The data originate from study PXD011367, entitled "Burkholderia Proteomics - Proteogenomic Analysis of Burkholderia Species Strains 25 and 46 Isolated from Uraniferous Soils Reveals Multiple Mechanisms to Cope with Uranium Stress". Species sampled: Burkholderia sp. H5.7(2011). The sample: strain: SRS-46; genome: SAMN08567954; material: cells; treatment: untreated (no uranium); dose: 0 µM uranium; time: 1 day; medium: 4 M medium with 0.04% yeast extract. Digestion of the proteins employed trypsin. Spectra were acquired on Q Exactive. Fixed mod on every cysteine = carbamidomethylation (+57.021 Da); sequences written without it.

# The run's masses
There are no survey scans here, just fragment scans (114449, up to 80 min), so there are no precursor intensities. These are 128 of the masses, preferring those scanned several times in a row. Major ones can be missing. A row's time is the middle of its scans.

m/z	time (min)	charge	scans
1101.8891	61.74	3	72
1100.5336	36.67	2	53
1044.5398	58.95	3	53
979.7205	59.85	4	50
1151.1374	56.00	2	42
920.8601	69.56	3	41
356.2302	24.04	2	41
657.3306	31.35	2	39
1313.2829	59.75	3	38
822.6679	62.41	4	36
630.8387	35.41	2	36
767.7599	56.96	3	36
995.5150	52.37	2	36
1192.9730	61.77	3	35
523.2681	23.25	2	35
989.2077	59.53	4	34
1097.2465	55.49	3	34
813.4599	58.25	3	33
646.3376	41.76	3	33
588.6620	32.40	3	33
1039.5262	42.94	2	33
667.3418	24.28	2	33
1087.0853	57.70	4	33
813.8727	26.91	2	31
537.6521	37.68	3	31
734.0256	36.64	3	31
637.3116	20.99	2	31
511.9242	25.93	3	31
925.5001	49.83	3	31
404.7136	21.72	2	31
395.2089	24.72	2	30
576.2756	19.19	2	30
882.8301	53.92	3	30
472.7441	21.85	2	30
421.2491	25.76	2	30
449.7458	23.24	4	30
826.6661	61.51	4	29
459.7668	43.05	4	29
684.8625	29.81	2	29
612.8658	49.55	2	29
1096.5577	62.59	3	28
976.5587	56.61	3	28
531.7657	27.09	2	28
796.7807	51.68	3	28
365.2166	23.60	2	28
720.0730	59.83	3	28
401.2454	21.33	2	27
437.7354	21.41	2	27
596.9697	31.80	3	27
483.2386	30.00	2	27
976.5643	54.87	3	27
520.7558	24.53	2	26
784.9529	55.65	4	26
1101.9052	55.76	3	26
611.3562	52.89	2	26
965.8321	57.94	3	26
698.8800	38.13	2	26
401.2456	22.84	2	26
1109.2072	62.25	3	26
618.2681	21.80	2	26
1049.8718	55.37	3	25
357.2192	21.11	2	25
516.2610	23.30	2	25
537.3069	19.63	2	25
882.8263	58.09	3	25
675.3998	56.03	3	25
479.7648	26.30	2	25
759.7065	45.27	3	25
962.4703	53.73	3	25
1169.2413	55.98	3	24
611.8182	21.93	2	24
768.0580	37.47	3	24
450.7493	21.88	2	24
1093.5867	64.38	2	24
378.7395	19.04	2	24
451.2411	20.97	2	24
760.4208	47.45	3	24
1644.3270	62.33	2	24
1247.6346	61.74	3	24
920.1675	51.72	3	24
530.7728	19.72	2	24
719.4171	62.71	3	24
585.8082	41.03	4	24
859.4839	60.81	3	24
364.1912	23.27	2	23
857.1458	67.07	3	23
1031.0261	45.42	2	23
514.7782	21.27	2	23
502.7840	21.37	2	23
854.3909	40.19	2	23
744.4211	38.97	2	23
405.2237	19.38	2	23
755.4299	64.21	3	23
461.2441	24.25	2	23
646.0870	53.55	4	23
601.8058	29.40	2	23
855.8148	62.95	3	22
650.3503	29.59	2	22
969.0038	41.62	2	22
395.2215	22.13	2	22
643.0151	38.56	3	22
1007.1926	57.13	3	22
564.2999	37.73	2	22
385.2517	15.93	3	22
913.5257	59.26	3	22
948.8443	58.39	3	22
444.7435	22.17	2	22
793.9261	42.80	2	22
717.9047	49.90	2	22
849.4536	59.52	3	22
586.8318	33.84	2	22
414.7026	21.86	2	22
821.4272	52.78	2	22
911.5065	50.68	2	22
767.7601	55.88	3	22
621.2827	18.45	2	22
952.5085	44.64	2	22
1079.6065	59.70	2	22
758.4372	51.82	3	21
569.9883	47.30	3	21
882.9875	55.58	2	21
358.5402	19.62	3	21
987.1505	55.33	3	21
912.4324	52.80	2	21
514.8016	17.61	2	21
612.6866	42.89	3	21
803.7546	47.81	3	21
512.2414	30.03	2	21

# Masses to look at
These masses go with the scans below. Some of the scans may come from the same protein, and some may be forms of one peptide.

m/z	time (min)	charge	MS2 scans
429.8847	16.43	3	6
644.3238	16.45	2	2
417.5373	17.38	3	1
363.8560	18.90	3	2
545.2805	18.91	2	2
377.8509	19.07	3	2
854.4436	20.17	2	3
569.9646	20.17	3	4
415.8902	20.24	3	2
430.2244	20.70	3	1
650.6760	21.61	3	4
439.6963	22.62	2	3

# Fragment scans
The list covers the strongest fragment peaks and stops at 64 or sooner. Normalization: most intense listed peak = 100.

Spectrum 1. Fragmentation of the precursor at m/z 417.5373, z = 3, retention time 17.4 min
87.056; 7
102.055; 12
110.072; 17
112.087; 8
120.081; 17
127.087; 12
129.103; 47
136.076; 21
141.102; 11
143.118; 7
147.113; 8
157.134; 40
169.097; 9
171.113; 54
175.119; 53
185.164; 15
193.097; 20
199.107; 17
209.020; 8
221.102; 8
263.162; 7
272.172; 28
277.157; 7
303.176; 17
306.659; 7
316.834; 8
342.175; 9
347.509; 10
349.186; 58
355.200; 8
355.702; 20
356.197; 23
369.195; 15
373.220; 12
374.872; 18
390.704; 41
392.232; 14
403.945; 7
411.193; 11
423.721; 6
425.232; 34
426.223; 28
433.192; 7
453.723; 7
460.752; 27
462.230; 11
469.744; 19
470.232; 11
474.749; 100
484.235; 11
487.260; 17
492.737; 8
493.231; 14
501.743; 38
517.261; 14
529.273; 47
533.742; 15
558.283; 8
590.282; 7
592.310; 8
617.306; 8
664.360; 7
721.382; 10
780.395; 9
Leading candidate: AIREM(ox)M(ox)NTPR
Confidence in the match: probable, 90%
Assignments:
87.056 → immonium N
102.055 → immonium E
112.087 → immonium R-NH3
157.134 → a2
175.119 → y1
272.172 → y2
356.197 → y3-NH3
373.220 → y3
470.232 → y4-NH3
487.260 → y4
501.743 → y8-CH4SO++
533.742 → y8++
558.283 → y9-CH4SO++
590.282 → y9++
617.306 → b5

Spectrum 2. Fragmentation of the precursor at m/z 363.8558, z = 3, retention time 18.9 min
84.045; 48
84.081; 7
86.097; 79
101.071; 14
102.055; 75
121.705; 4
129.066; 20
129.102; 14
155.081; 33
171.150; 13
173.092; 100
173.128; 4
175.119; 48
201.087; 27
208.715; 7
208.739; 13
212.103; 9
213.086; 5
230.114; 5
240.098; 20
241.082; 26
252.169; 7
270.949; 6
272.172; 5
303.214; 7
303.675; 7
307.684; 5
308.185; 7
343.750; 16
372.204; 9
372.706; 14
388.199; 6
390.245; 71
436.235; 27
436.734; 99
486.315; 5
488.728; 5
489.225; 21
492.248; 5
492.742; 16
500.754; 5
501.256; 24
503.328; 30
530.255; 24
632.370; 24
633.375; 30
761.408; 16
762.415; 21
Leading candidate: AEQEEISKR
Confidence in the match: secure, 99%
Assignments:
84.045 → immonium E-H2O
84.081 → immonium K-NH3
86.097 → immonium L/I
101.071 → immonium Q
102.055 → immonium E
173.092 → a2
175.119 → y1
201.087 → b2
252.169 → y4++
303.214 → y2
307.684 → y5-H2O++
372.204 → y6-H2O++
390.245 → y3
436.235 → y7-H2O++
436.734 → y7-NH3++
500.754 → y8-H2O++
501.256 → y8-NH3++
503.328 → y4
632.370 → y5
761.408 → y6

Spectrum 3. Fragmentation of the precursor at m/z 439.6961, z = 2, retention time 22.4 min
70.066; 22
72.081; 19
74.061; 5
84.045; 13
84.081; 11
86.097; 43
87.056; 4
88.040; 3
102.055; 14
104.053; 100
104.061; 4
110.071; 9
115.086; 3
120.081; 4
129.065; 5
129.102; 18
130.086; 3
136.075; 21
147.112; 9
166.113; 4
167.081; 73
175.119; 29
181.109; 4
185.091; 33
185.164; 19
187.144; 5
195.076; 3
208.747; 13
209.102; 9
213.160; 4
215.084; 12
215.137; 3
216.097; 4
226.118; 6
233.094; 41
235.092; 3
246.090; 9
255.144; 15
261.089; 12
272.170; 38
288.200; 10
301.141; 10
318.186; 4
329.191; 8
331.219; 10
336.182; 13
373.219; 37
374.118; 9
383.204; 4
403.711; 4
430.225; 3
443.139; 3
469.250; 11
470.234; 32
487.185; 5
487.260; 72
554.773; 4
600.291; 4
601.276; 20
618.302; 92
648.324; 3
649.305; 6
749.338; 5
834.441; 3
Relative to scan 1, the neutral mass is about 372.21 Da lighter. Shared peaks include scan 1's y1, y2, y3 and y4.
Leading candidate: EMMNTPR
Confidence in the match: secure, 99%
Assignments:
70.066 → immonium P
74.061 → immonium T
84.045 → immonium E-H2O
87.056 → immonium N
102.055 → a1
104.053 → immonium M
175.119 → y1
216.097 → internal NT
233.094 → a2
246.090 → internal MN
255.144 → y2-NH3
261.089 → b2
272.170 → y2
301.141 → y5-NH3++
373.219 → y3
374.118 → b3-H2O
469.250 → y4-H2O
470.234 → y4-NH3
487.260 → y4
600.291 → y5-H2O
601.276 → y5-NH3
618.302 → y5
749.338 → y6

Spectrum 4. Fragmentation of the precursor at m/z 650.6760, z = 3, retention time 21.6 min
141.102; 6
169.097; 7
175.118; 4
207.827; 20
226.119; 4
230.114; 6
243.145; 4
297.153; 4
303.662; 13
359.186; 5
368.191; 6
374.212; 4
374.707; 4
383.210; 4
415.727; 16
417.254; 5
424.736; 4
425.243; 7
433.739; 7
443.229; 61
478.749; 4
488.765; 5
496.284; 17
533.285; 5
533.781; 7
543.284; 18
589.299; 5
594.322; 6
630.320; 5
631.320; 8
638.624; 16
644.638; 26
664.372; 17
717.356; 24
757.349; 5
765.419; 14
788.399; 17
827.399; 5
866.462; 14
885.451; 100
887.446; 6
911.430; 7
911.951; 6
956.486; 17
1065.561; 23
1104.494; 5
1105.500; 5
Leading candidate: KPAGAAPATTQAPAGAGDRNK
Confidence in the match: secure, 99%
Assignments:
169.097 → b4-NH3++
226.119 → internal PAG
243.145 → y2-H2O
297.153 → internal QAP
359.186 → y7++
368.191 → internal QAPA
374.212 → b9-H2O++
374.707 → b9-NH3++
383.210 → b9++
417.254 → y3
424.736 → b10-H2O++
425.243 → b5
433.739 → b10++
443.229 → y9++
478.749 → y10++
488.765 → b11-H2O++
496.284 → b6
533.285 → b12++
533.781 → y11-H2O++
589.299 → y5
664.372 → b8
717.356 → y7
765.419 → b9
788.399 → y8
827.399 → y18++
866.462 → b10
885.451 → y9
956.486 → y10
1065.561 → b12

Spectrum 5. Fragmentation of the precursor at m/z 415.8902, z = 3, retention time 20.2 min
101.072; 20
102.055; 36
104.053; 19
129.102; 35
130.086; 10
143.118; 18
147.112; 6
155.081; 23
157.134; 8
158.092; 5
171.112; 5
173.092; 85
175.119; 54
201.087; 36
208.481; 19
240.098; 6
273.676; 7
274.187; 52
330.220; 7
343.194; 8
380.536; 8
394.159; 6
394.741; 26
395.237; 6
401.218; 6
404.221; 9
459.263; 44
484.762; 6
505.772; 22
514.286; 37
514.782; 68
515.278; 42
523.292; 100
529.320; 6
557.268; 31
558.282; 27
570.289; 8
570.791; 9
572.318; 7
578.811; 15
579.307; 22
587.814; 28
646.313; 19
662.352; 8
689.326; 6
Relative to scan 2, the neutral mass is about 156.10 Da heavier. Recurring here: scan 2's b2 and y1. Shifted by that mass, divided by the ion's charge: scan 2's y4++ to 330.220 (y5++ here).
Leading candidate: AEQEEISKRR
Confidence in the match: secure, 99%
Assignments:
101.072 → immonium Q
102.055 → immonium E
158.092 → y1-NH3
173.092 → a2
175.119 → y1
201.087 → b2
273.676 → y4++
330.220 → y5++
394.741 → y6++
459.263 → y7++
514.286 → y8-H2O++
514.782 → y8-NH3++
523.292 → y8++
529.320 → y4-NH3
578.811 → y9-H2O++
587.814 → y9++

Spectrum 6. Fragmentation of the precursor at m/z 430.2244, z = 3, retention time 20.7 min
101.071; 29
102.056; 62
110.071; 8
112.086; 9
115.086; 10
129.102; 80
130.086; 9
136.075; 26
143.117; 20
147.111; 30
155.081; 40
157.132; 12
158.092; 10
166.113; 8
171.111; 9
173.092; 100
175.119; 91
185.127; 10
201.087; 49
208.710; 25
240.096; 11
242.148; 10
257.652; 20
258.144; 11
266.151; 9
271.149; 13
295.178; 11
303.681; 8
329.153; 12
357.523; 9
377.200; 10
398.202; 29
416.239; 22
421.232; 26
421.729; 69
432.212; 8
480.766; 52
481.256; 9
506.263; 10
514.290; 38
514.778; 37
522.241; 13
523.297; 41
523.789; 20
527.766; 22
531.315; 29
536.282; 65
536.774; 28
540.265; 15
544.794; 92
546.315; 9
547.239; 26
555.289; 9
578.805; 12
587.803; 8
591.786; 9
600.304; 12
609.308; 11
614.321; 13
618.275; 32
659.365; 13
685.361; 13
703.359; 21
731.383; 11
Against scan 5, the neutral mass is about 43.00 Da heavier. Recurring here: scan 5's b2 and y1. Shifted by that mass, divided by the ion's charge: that scan's y4++ to 295.178, y6++ to 416.239, y7++ to 480.766, y8++ to 544.794, y9++ to 609.308.
Leading candidate: AEQEEISK(carb)RR
Confidence in the match: probable, 85%
Next best: something else - outside chance, 15%
Assignments:
101.071 → immonium Q
102.056 → immonium E
112.086 → immonium R-NH3
158.092 → y1-NH3
166.113 → y2++
173.092 → a2
175.119 → y1
201.087 → b2
295.178 → y4++
416.239 → y6++
480.766 → y7++
536.282 → y8-NH3++
544.794 → y8++
600.304 → y9-H2O++
609.308 → y9++

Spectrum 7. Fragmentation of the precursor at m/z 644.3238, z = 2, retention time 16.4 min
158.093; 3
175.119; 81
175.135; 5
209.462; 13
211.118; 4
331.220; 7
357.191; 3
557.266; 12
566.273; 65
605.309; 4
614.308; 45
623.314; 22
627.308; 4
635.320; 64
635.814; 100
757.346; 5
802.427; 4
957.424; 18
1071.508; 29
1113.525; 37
Leading candidate: AREEAAEAERR
Confidence in the match: secure, 99%
Assignments:
158.093 → y1-NH3
175.119 → y1
211.118 → b2-NH3
331.220 → y2
357.191 → b3
557.266 → b5
635.320 → precursor-H2O++
635.814 → precursor-NH3++
757.346 → b7
802.427 → y7
957.424 → b9
1113.525 → b10

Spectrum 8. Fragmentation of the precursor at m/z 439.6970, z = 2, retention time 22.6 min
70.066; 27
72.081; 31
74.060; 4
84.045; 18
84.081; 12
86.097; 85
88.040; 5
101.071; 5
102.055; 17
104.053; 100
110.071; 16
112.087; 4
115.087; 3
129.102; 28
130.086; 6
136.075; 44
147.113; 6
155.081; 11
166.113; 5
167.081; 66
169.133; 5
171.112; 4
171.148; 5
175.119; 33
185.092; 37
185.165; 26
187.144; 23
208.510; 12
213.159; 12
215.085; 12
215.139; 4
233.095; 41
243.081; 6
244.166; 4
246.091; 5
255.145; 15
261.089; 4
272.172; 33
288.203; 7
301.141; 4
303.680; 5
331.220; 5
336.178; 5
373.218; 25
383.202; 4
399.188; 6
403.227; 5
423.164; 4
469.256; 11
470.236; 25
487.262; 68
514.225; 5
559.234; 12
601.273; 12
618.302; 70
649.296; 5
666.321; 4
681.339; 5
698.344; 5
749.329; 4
Same precursor as scan 3 and at about the same time. Recurring here: scan 3's b2, y1, y2, y3, y4 and y5.
Leading candidate: EMMNTPR
Confidence in the match: secure, 99%
Assignments:
70.066 → immonium P
74.060 → immonium T
84.045 → immonium E-H2O
102.055 → a1
104.053 → immonium M
112.087 → immonium R-NH3
175.119 → y1
233.095 → a2
243.081 → b2-H2O
246.091 → internal MN
255.145 → y2-NH3
261.089 → b2
272.172 → y2
301.141 → y5-NH3++
373.218 → y3
469.256 → y4-H2O
470.236 → y4-NH3
487.262 → y4
601.273 → y5-NH3
618.302 → y5

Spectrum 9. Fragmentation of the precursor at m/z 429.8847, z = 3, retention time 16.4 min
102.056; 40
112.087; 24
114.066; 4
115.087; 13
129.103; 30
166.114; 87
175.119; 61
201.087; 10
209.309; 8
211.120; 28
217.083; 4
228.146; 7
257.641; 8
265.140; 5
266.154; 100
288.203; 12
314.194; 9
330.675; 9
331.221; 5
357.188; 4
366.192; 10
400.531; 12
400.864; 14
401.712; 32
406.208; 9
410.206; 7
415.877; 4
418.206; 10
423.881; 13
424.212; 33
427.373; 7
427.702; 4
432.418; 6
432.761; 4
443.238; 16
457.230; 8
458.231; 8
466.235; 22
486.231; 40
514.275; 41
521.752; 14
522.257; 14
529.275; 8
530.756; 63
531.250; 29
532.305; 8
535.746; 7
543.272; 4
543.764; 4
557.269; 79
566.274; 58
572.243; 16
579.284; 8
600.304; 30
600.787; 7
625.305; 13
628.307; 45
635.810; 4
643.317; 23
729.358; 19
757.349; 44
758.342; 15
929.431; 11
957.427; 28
Same neutral mass as scan 7, at another charge and at about the same time. Shared peaks include that scan's b3, b5, b7, b9, y1 and y2.
Leading candidate: AREEAAEAERR
Confidence in the match: secure, 99%
Assignments:
102.056 → immonium E
112.087 → immonium R-NH3
166.114 → y2++
175.119 → y1
201.087 → internal EA
211.120 → b2-NH3
228.146 → b2
257.641 → y4-NH3++
266.154 → y4++
314.194 → y2-NH3
330.675 → y5++
331.221 → y2
357.188 → b3
366.192 → y6++
401.712 → y7++
406.208 → y10+++
423.881 → precursor-H2O+++
424.212 → precursor-NH3+++
443.238 → y3-NH3
457.230 → y8-H2O++
466.235 → y8++
486.231 → b4
514.275 → y4-NH3
521.752 → y9-H2O++
522.257 → y9-H2O++ iso1
529.275 → a5
530.756 → y9++
557.269 → b5
628.307 → b6
643.317 → y5-NH3
729.358 → a7
757.349 → b7
929.431 → a9
957.427 → b9

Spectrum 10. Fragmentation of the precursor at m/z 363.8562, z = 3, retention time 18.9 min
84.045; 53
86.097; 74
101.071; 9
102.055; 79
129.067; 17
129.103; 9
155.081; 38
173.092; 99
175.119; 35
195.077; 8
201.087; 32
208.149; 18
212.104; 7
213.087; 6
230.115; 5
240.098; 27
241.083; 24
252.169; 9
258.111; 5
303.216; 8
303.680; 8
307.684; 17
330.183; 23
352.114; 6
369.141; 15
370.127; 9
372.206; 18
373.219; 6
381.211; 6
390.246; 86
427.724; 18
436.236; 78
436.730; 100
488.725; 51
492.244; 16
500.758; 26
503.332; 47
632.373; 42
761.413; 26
The same precursor as scan 2 and at about the same time. Shared peaks include scan 2's b2, y1, y2, y3, y4, y4++, y5 and y6.
Leading candidate: AEQEEISKR
Confidence in the match: secure, 99%
Assignments:
84.045 → immonium E-H2O
86.097 → immonium L/I
101.071 → immonium Q
102.055 → immonium E
173.092 → a2
175.119 → y1
201.087 → b2
230.115 → internal EQ-CO
240.098 → internal EQ-H2O
252.169 → y4++
258.111 → internal EQ
303.216 → y2
307.684 → y5-H2O++
372.206 → y6-H2O++
373.219 → y3-NH3
381.211 → y6++
390.246 → y3
436.236 → y7-H2O++
436.730 → y7-NH3++
500.758 → y8-H2O++
503.332 → y4
632.373 → y5
761.413 → y6

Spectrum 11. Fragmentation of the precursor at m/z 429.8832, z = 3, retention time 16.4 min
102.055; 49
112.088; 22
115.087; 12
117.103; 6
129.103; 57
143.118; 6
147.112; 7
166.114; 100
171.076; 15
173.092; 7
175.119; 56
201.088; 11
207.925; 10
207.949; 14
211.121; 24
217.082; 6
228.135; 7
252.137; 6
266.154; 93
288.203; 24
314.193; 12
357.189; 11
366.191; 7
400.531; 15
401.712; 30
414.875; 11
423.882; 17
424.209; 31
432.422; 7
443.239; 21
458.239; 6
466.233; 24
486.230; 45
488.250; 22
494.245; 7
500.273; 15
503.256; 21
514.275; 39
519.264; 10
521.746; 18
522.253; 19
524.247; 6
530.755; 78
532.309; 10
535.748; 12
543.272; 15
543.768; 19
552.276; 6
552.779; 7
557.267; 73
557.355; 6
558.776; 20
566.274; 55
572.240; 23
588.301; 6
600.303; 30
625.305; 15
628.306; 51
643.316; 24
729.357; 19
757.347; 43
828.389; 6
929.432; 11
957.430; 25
The same precursor as scan 9 and at about the same time. The peaks in common include scan 9's b9, y1, y2++, y4++, y6++, y7++, y8++ and y9++.
Leading candidate: AREEAAEAERR
Confidence in the match: secure, 99%
Assignments:
102.055 → immonium E
112.088 → immonium R-NH3
166.114 → y2++
173.092 → internal EA-CO
175.119 → y1
201.088 → internal EA
211.121 → b2-NH3
266.154 → y4++
314.193 → y2-NH3
357.189 → b3
366.191 → y6++
401.712 → y7++
423.882 → precursor-H2O+++
424.209 → precursor-NH3+++
443.239 → y3-NH3
458.239 → a4
466.233 → y8++
486.230 → b4
514.275 → y4-NH3
521.746 → y9-H2O++
530.755 → y9++
557.267 → b5
628.306 → b6
643.316 → y5-NH3
729.357 → a7
757.347 → b7
828.389 → b8
929.432 → a9
957.430 → b9

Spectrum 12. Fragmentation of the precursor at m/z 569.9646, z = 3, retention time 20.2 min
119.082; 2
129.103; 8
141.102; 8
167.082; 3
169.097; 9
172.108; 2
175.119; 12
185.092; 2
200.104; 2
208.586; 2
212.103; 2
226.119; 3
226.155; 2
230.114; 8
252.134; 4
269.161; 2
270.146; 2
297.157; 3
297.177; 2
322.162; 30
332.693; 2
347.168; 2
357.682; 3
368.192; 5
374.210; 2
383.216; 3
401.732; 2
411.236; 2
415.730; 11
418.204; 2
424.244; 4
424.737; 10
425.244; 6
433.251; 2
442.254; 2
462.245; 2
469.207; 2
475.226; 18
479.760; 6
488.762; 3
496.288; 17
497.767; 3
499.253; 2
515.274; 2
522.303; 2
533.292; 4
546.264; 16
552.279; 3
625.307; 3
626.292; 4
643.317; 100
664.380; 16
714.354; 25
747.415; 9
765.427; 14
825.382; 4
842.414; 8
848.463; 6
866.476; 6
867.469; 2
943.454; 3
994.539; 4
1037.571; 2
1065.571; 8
Compared with scan 4, this peptide measures about 242.13 Da lighter. The peaks in common include that scan's b6, b8, b9, b9++, b10, b12 and b12++. Shifted by that mass: that scan's y3 to 175.119 (y1 here), y5 to 347.168 (y3 here), y7 to 475.226 (y5 here), y8 to 546.264 (y6 here), y9 to 643.317 (y7 here).
Leading candidate: KPAGAAPATTQAPAGAGDR
Confidence in the match: secure, 99%
Assignments:
169.097 → b4-NH3++
172.108 → internal QA-CO
175.119 → y1
200.104 → internal QA
212.103 → internal TQ-H2O
226.119 → internal PAG
226.155 → b2
230.114 → internal TQ
252.134 → internal PAT-H2O
270.146 → internal PAT
297.157 → internal QAP
297.177 → b7++
322.162 → y7++
332.693 → b8++
347.168 → y3
357.682 → y8++
368.192 → internal QAPA
374.210 → b9-H2O++
383.216 → b9++
418.204 → y4
424.737 → b10-H2O++
469.207 → internal PAGAGD
475.226 → y5
488.762 → b11-H2O++
496.288 → b6
497.767 → b11++
499.253 → internal PATTQ
533.292 → b12++
546.264 → y6
625.307 → y7-H2O
626.292 → y7-NH3
643.317 → y7
664.380 → b8
714.354 → y8
747.415 → b9-H2O
765.427 → b9
825.382 → y9-NH3
842.414 → y9
848.463 → b10-H2O
866.476 → b10
943.454 → y10
994.539 → b11
1037.571 → a12
1065.571 → b12

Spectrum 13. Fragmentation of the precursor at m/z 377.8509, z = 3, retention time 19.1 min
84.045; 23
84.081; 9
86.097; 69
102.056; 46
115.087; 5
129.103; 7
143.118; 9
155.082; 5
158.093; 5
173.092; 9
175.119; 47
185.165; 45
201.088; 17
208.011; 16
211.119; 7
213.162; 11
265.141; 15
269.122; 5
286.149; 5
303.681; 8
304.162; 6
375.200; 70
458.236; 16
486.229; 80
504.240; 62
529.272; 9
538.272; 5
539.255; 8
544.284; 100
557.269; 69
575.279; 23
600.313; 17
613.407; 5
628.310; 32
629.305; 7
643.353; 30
Relative to scan 11, the neutral mass is about 156.10 Da lighter. Recurring here: scan 11's b4, b5, b6 and y1.
Leading candidate: AREEAAEAER
Confidence in the match: secure, 99%
Assignments:
84.045 → immonium E-H2O
102.056 → immonium E
158.093 → y1-NH3
173.092 → internal EA-CO
175.119 → y1
201.088 → internal EA
211.119 → b2-NH3
286.149 → y2-H2O
304.162 → y2
375.200 → y3
458.236 → a4
486.229 → b4
504.240 → y4
529.272 → a5
539.255 → b5-H2O
557.269 → b5
575.279 → y5
600.313 → a6
628.310 → b6

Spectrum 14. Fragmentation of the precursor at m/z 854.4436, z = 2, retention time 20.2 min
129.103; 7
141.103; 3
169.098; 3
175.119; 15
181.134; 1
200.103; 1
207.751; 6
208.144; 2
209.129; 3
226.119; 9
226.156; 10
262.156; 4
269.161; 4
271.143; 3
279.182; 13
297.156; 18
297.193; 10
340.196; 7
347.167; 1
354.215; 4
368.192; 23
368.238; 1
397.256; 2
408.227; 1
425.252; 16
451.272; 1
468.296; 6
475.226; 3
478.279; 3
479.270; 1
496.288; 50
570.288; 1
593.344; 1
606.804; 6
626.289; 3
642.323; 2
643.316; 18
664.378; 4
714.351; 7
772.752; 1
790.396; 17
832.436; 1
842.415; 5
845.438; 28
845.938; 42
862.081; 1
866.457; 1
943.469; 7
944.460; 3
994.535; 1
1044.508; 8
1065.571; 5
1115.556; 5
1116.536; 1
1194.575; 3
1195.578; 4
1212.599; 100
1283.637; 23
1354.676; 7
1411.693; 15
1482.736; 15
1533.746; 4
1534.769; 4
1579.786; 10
Same neutral mass as scan 12, at another charge and at about the same time. The peaks in common include scan 12's b12, y1, y3, y5, y7, y8, y9 and y10.
Leading candidate: KPAGAAPATTQAPAGAGDR
Confidence in the match: secure, 99%
Assignments:
141.103 → internal PA-CO
169.098 → internal PA
175.119 → y1
200.103 → internal QA
208.144 → b2-H2O
209.129 → b2-NH3
226.119 → internal PAG
226.156 → b2
271.143 → internal AGAA
279.182 → b3-H2O
297.156 → internal QAP
297.193 → b3
347.167 → y3
354.215 → b4
368.192 → internal QAPA
397.256 → a5
408.227 → b5-NH3
425.252 → b5
468.296 → a6
475.226 → y5
478.279 → b6-H2O
496.288 → b6
570.288 → internal PATTQA
593.344 → b7
606.804 → y13++
626.289 → y7-NH3
642.323 → y14++
643.316 → y7
664.378 → b8
714.351 → y8
790.396 → y18++
842.415 → y9
845.438 → precursor-H2O++
845.938 → precursor-NH3++
943.469 → y10
994.535 → b11
1044.508 → y11
1065.571 → b12
1115.556 → y12
1195.578 → y13-NH3
1212.599 → y13
1283.637 → y14
1354.676 → y15
1411.693 → y16
1482.736 → y17
1579.786 → y18

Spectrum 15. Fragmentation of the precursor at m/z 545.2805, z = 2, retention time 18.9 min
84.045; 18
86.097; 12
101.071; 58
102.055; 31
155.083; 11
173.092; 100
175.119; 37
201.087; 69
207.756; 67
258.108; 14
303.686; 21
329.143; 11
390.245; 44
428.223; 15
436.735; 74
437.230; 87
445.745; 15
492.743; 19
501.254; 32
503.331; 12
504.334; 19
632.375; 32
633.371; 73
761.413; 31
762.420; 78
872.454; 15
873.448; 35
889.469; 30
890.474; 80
The same neutral mass as scan 10, at another charge and at about the same time. The peaks in common include that scan's b2, y1, y3, y4, y5 and y6.
Leading candidate: AEQEEISKR
Confidence in the match: secure, 99%
Assignments:
84.045 → immonium E-H2O
86.097 → immonium L/I
101.071 → immonium Q
102.055 → immonium E
173.092 → a2
175.119 → y1
201.087 → b2
258.108 → internal EQ
329.143 → b3
390.245 → y3
501.254 → y8-NH3++
503.331 → y4
632.375 → y5
761.413 → y6
872.454 → y7-NH3
889.469 → y7

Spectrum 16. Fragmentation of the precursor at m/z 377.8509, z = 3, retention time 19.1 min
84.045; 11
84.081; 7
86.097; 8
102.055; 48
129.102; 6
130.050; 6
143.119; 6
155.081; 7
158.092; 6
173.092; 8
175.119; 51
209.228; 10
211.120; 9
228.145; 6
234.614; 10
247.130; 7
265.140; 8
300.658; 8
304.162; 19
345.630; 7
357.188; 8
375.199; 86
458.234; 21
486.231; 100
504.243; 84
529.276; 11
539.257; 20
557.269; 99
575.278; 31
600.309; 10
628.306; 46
The same precursor as scan 13 and at about the same time. Shared peaks include scan 13's b4, b5, b6, y1, y2, y3, y4 and y5.
Leading candidate: AREEAAEAER
Confidence in the match: secure, 99%
Assignments:
84.045 → immonium E-H2O
102.055 → immonium E
158.092 → y1-NH3
175.119 → y1
211.120 → b2-NH3
228.145 → b2
234.614 → b4-H2O++
304.162 → y2
357.188 → b3
375.199 → y3
458.234 → a4
486.231 → b4
504.243 → y4
529.276 → a5
539.257 → b5-H2O
557.269 → b5
575.278 → y5
600.309 → a6
628.306 → b6

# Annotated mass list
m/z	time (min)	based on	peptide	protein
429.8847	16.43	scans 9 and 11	AREEAAEAERR	infB
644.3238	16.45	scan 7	AREEAAEAERR	infB
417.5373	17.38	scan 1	AIREM(ox)M(ox)NTPR	infB
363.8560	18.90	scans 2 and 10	AEQEEISKR	infB
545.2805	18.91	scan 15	AEQEEISKR	infB
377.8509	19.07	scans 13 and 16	AREEAAEAER	infB
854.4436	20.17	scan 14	KPAGAAPATTQAPAGAGDR	infB
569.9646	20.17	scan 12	KPAGAAPATTQAPAGAGDR	infB
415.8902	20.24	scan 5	AEQEEISKRR	infB
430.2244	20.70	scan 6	AEQEEISK(carb)RR	infB
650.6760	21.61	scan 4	KPAGAAPATTQAPAGAGDRNK	infB
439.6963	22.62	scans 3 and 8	EMMNTPR	infB

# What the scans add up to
- Scans 1, 2, 3, 4, 5, 6, 7, 8, 9, 10, 11, 12, 13, 14, 15 and 16: 8 peptides of Translation initiation factor IF-2 (infB, A0A102JV47, Burkholderia ubonensis). These scans cover residues 159-169, 238-247, 256-265 and 307-327 of its 968 residues.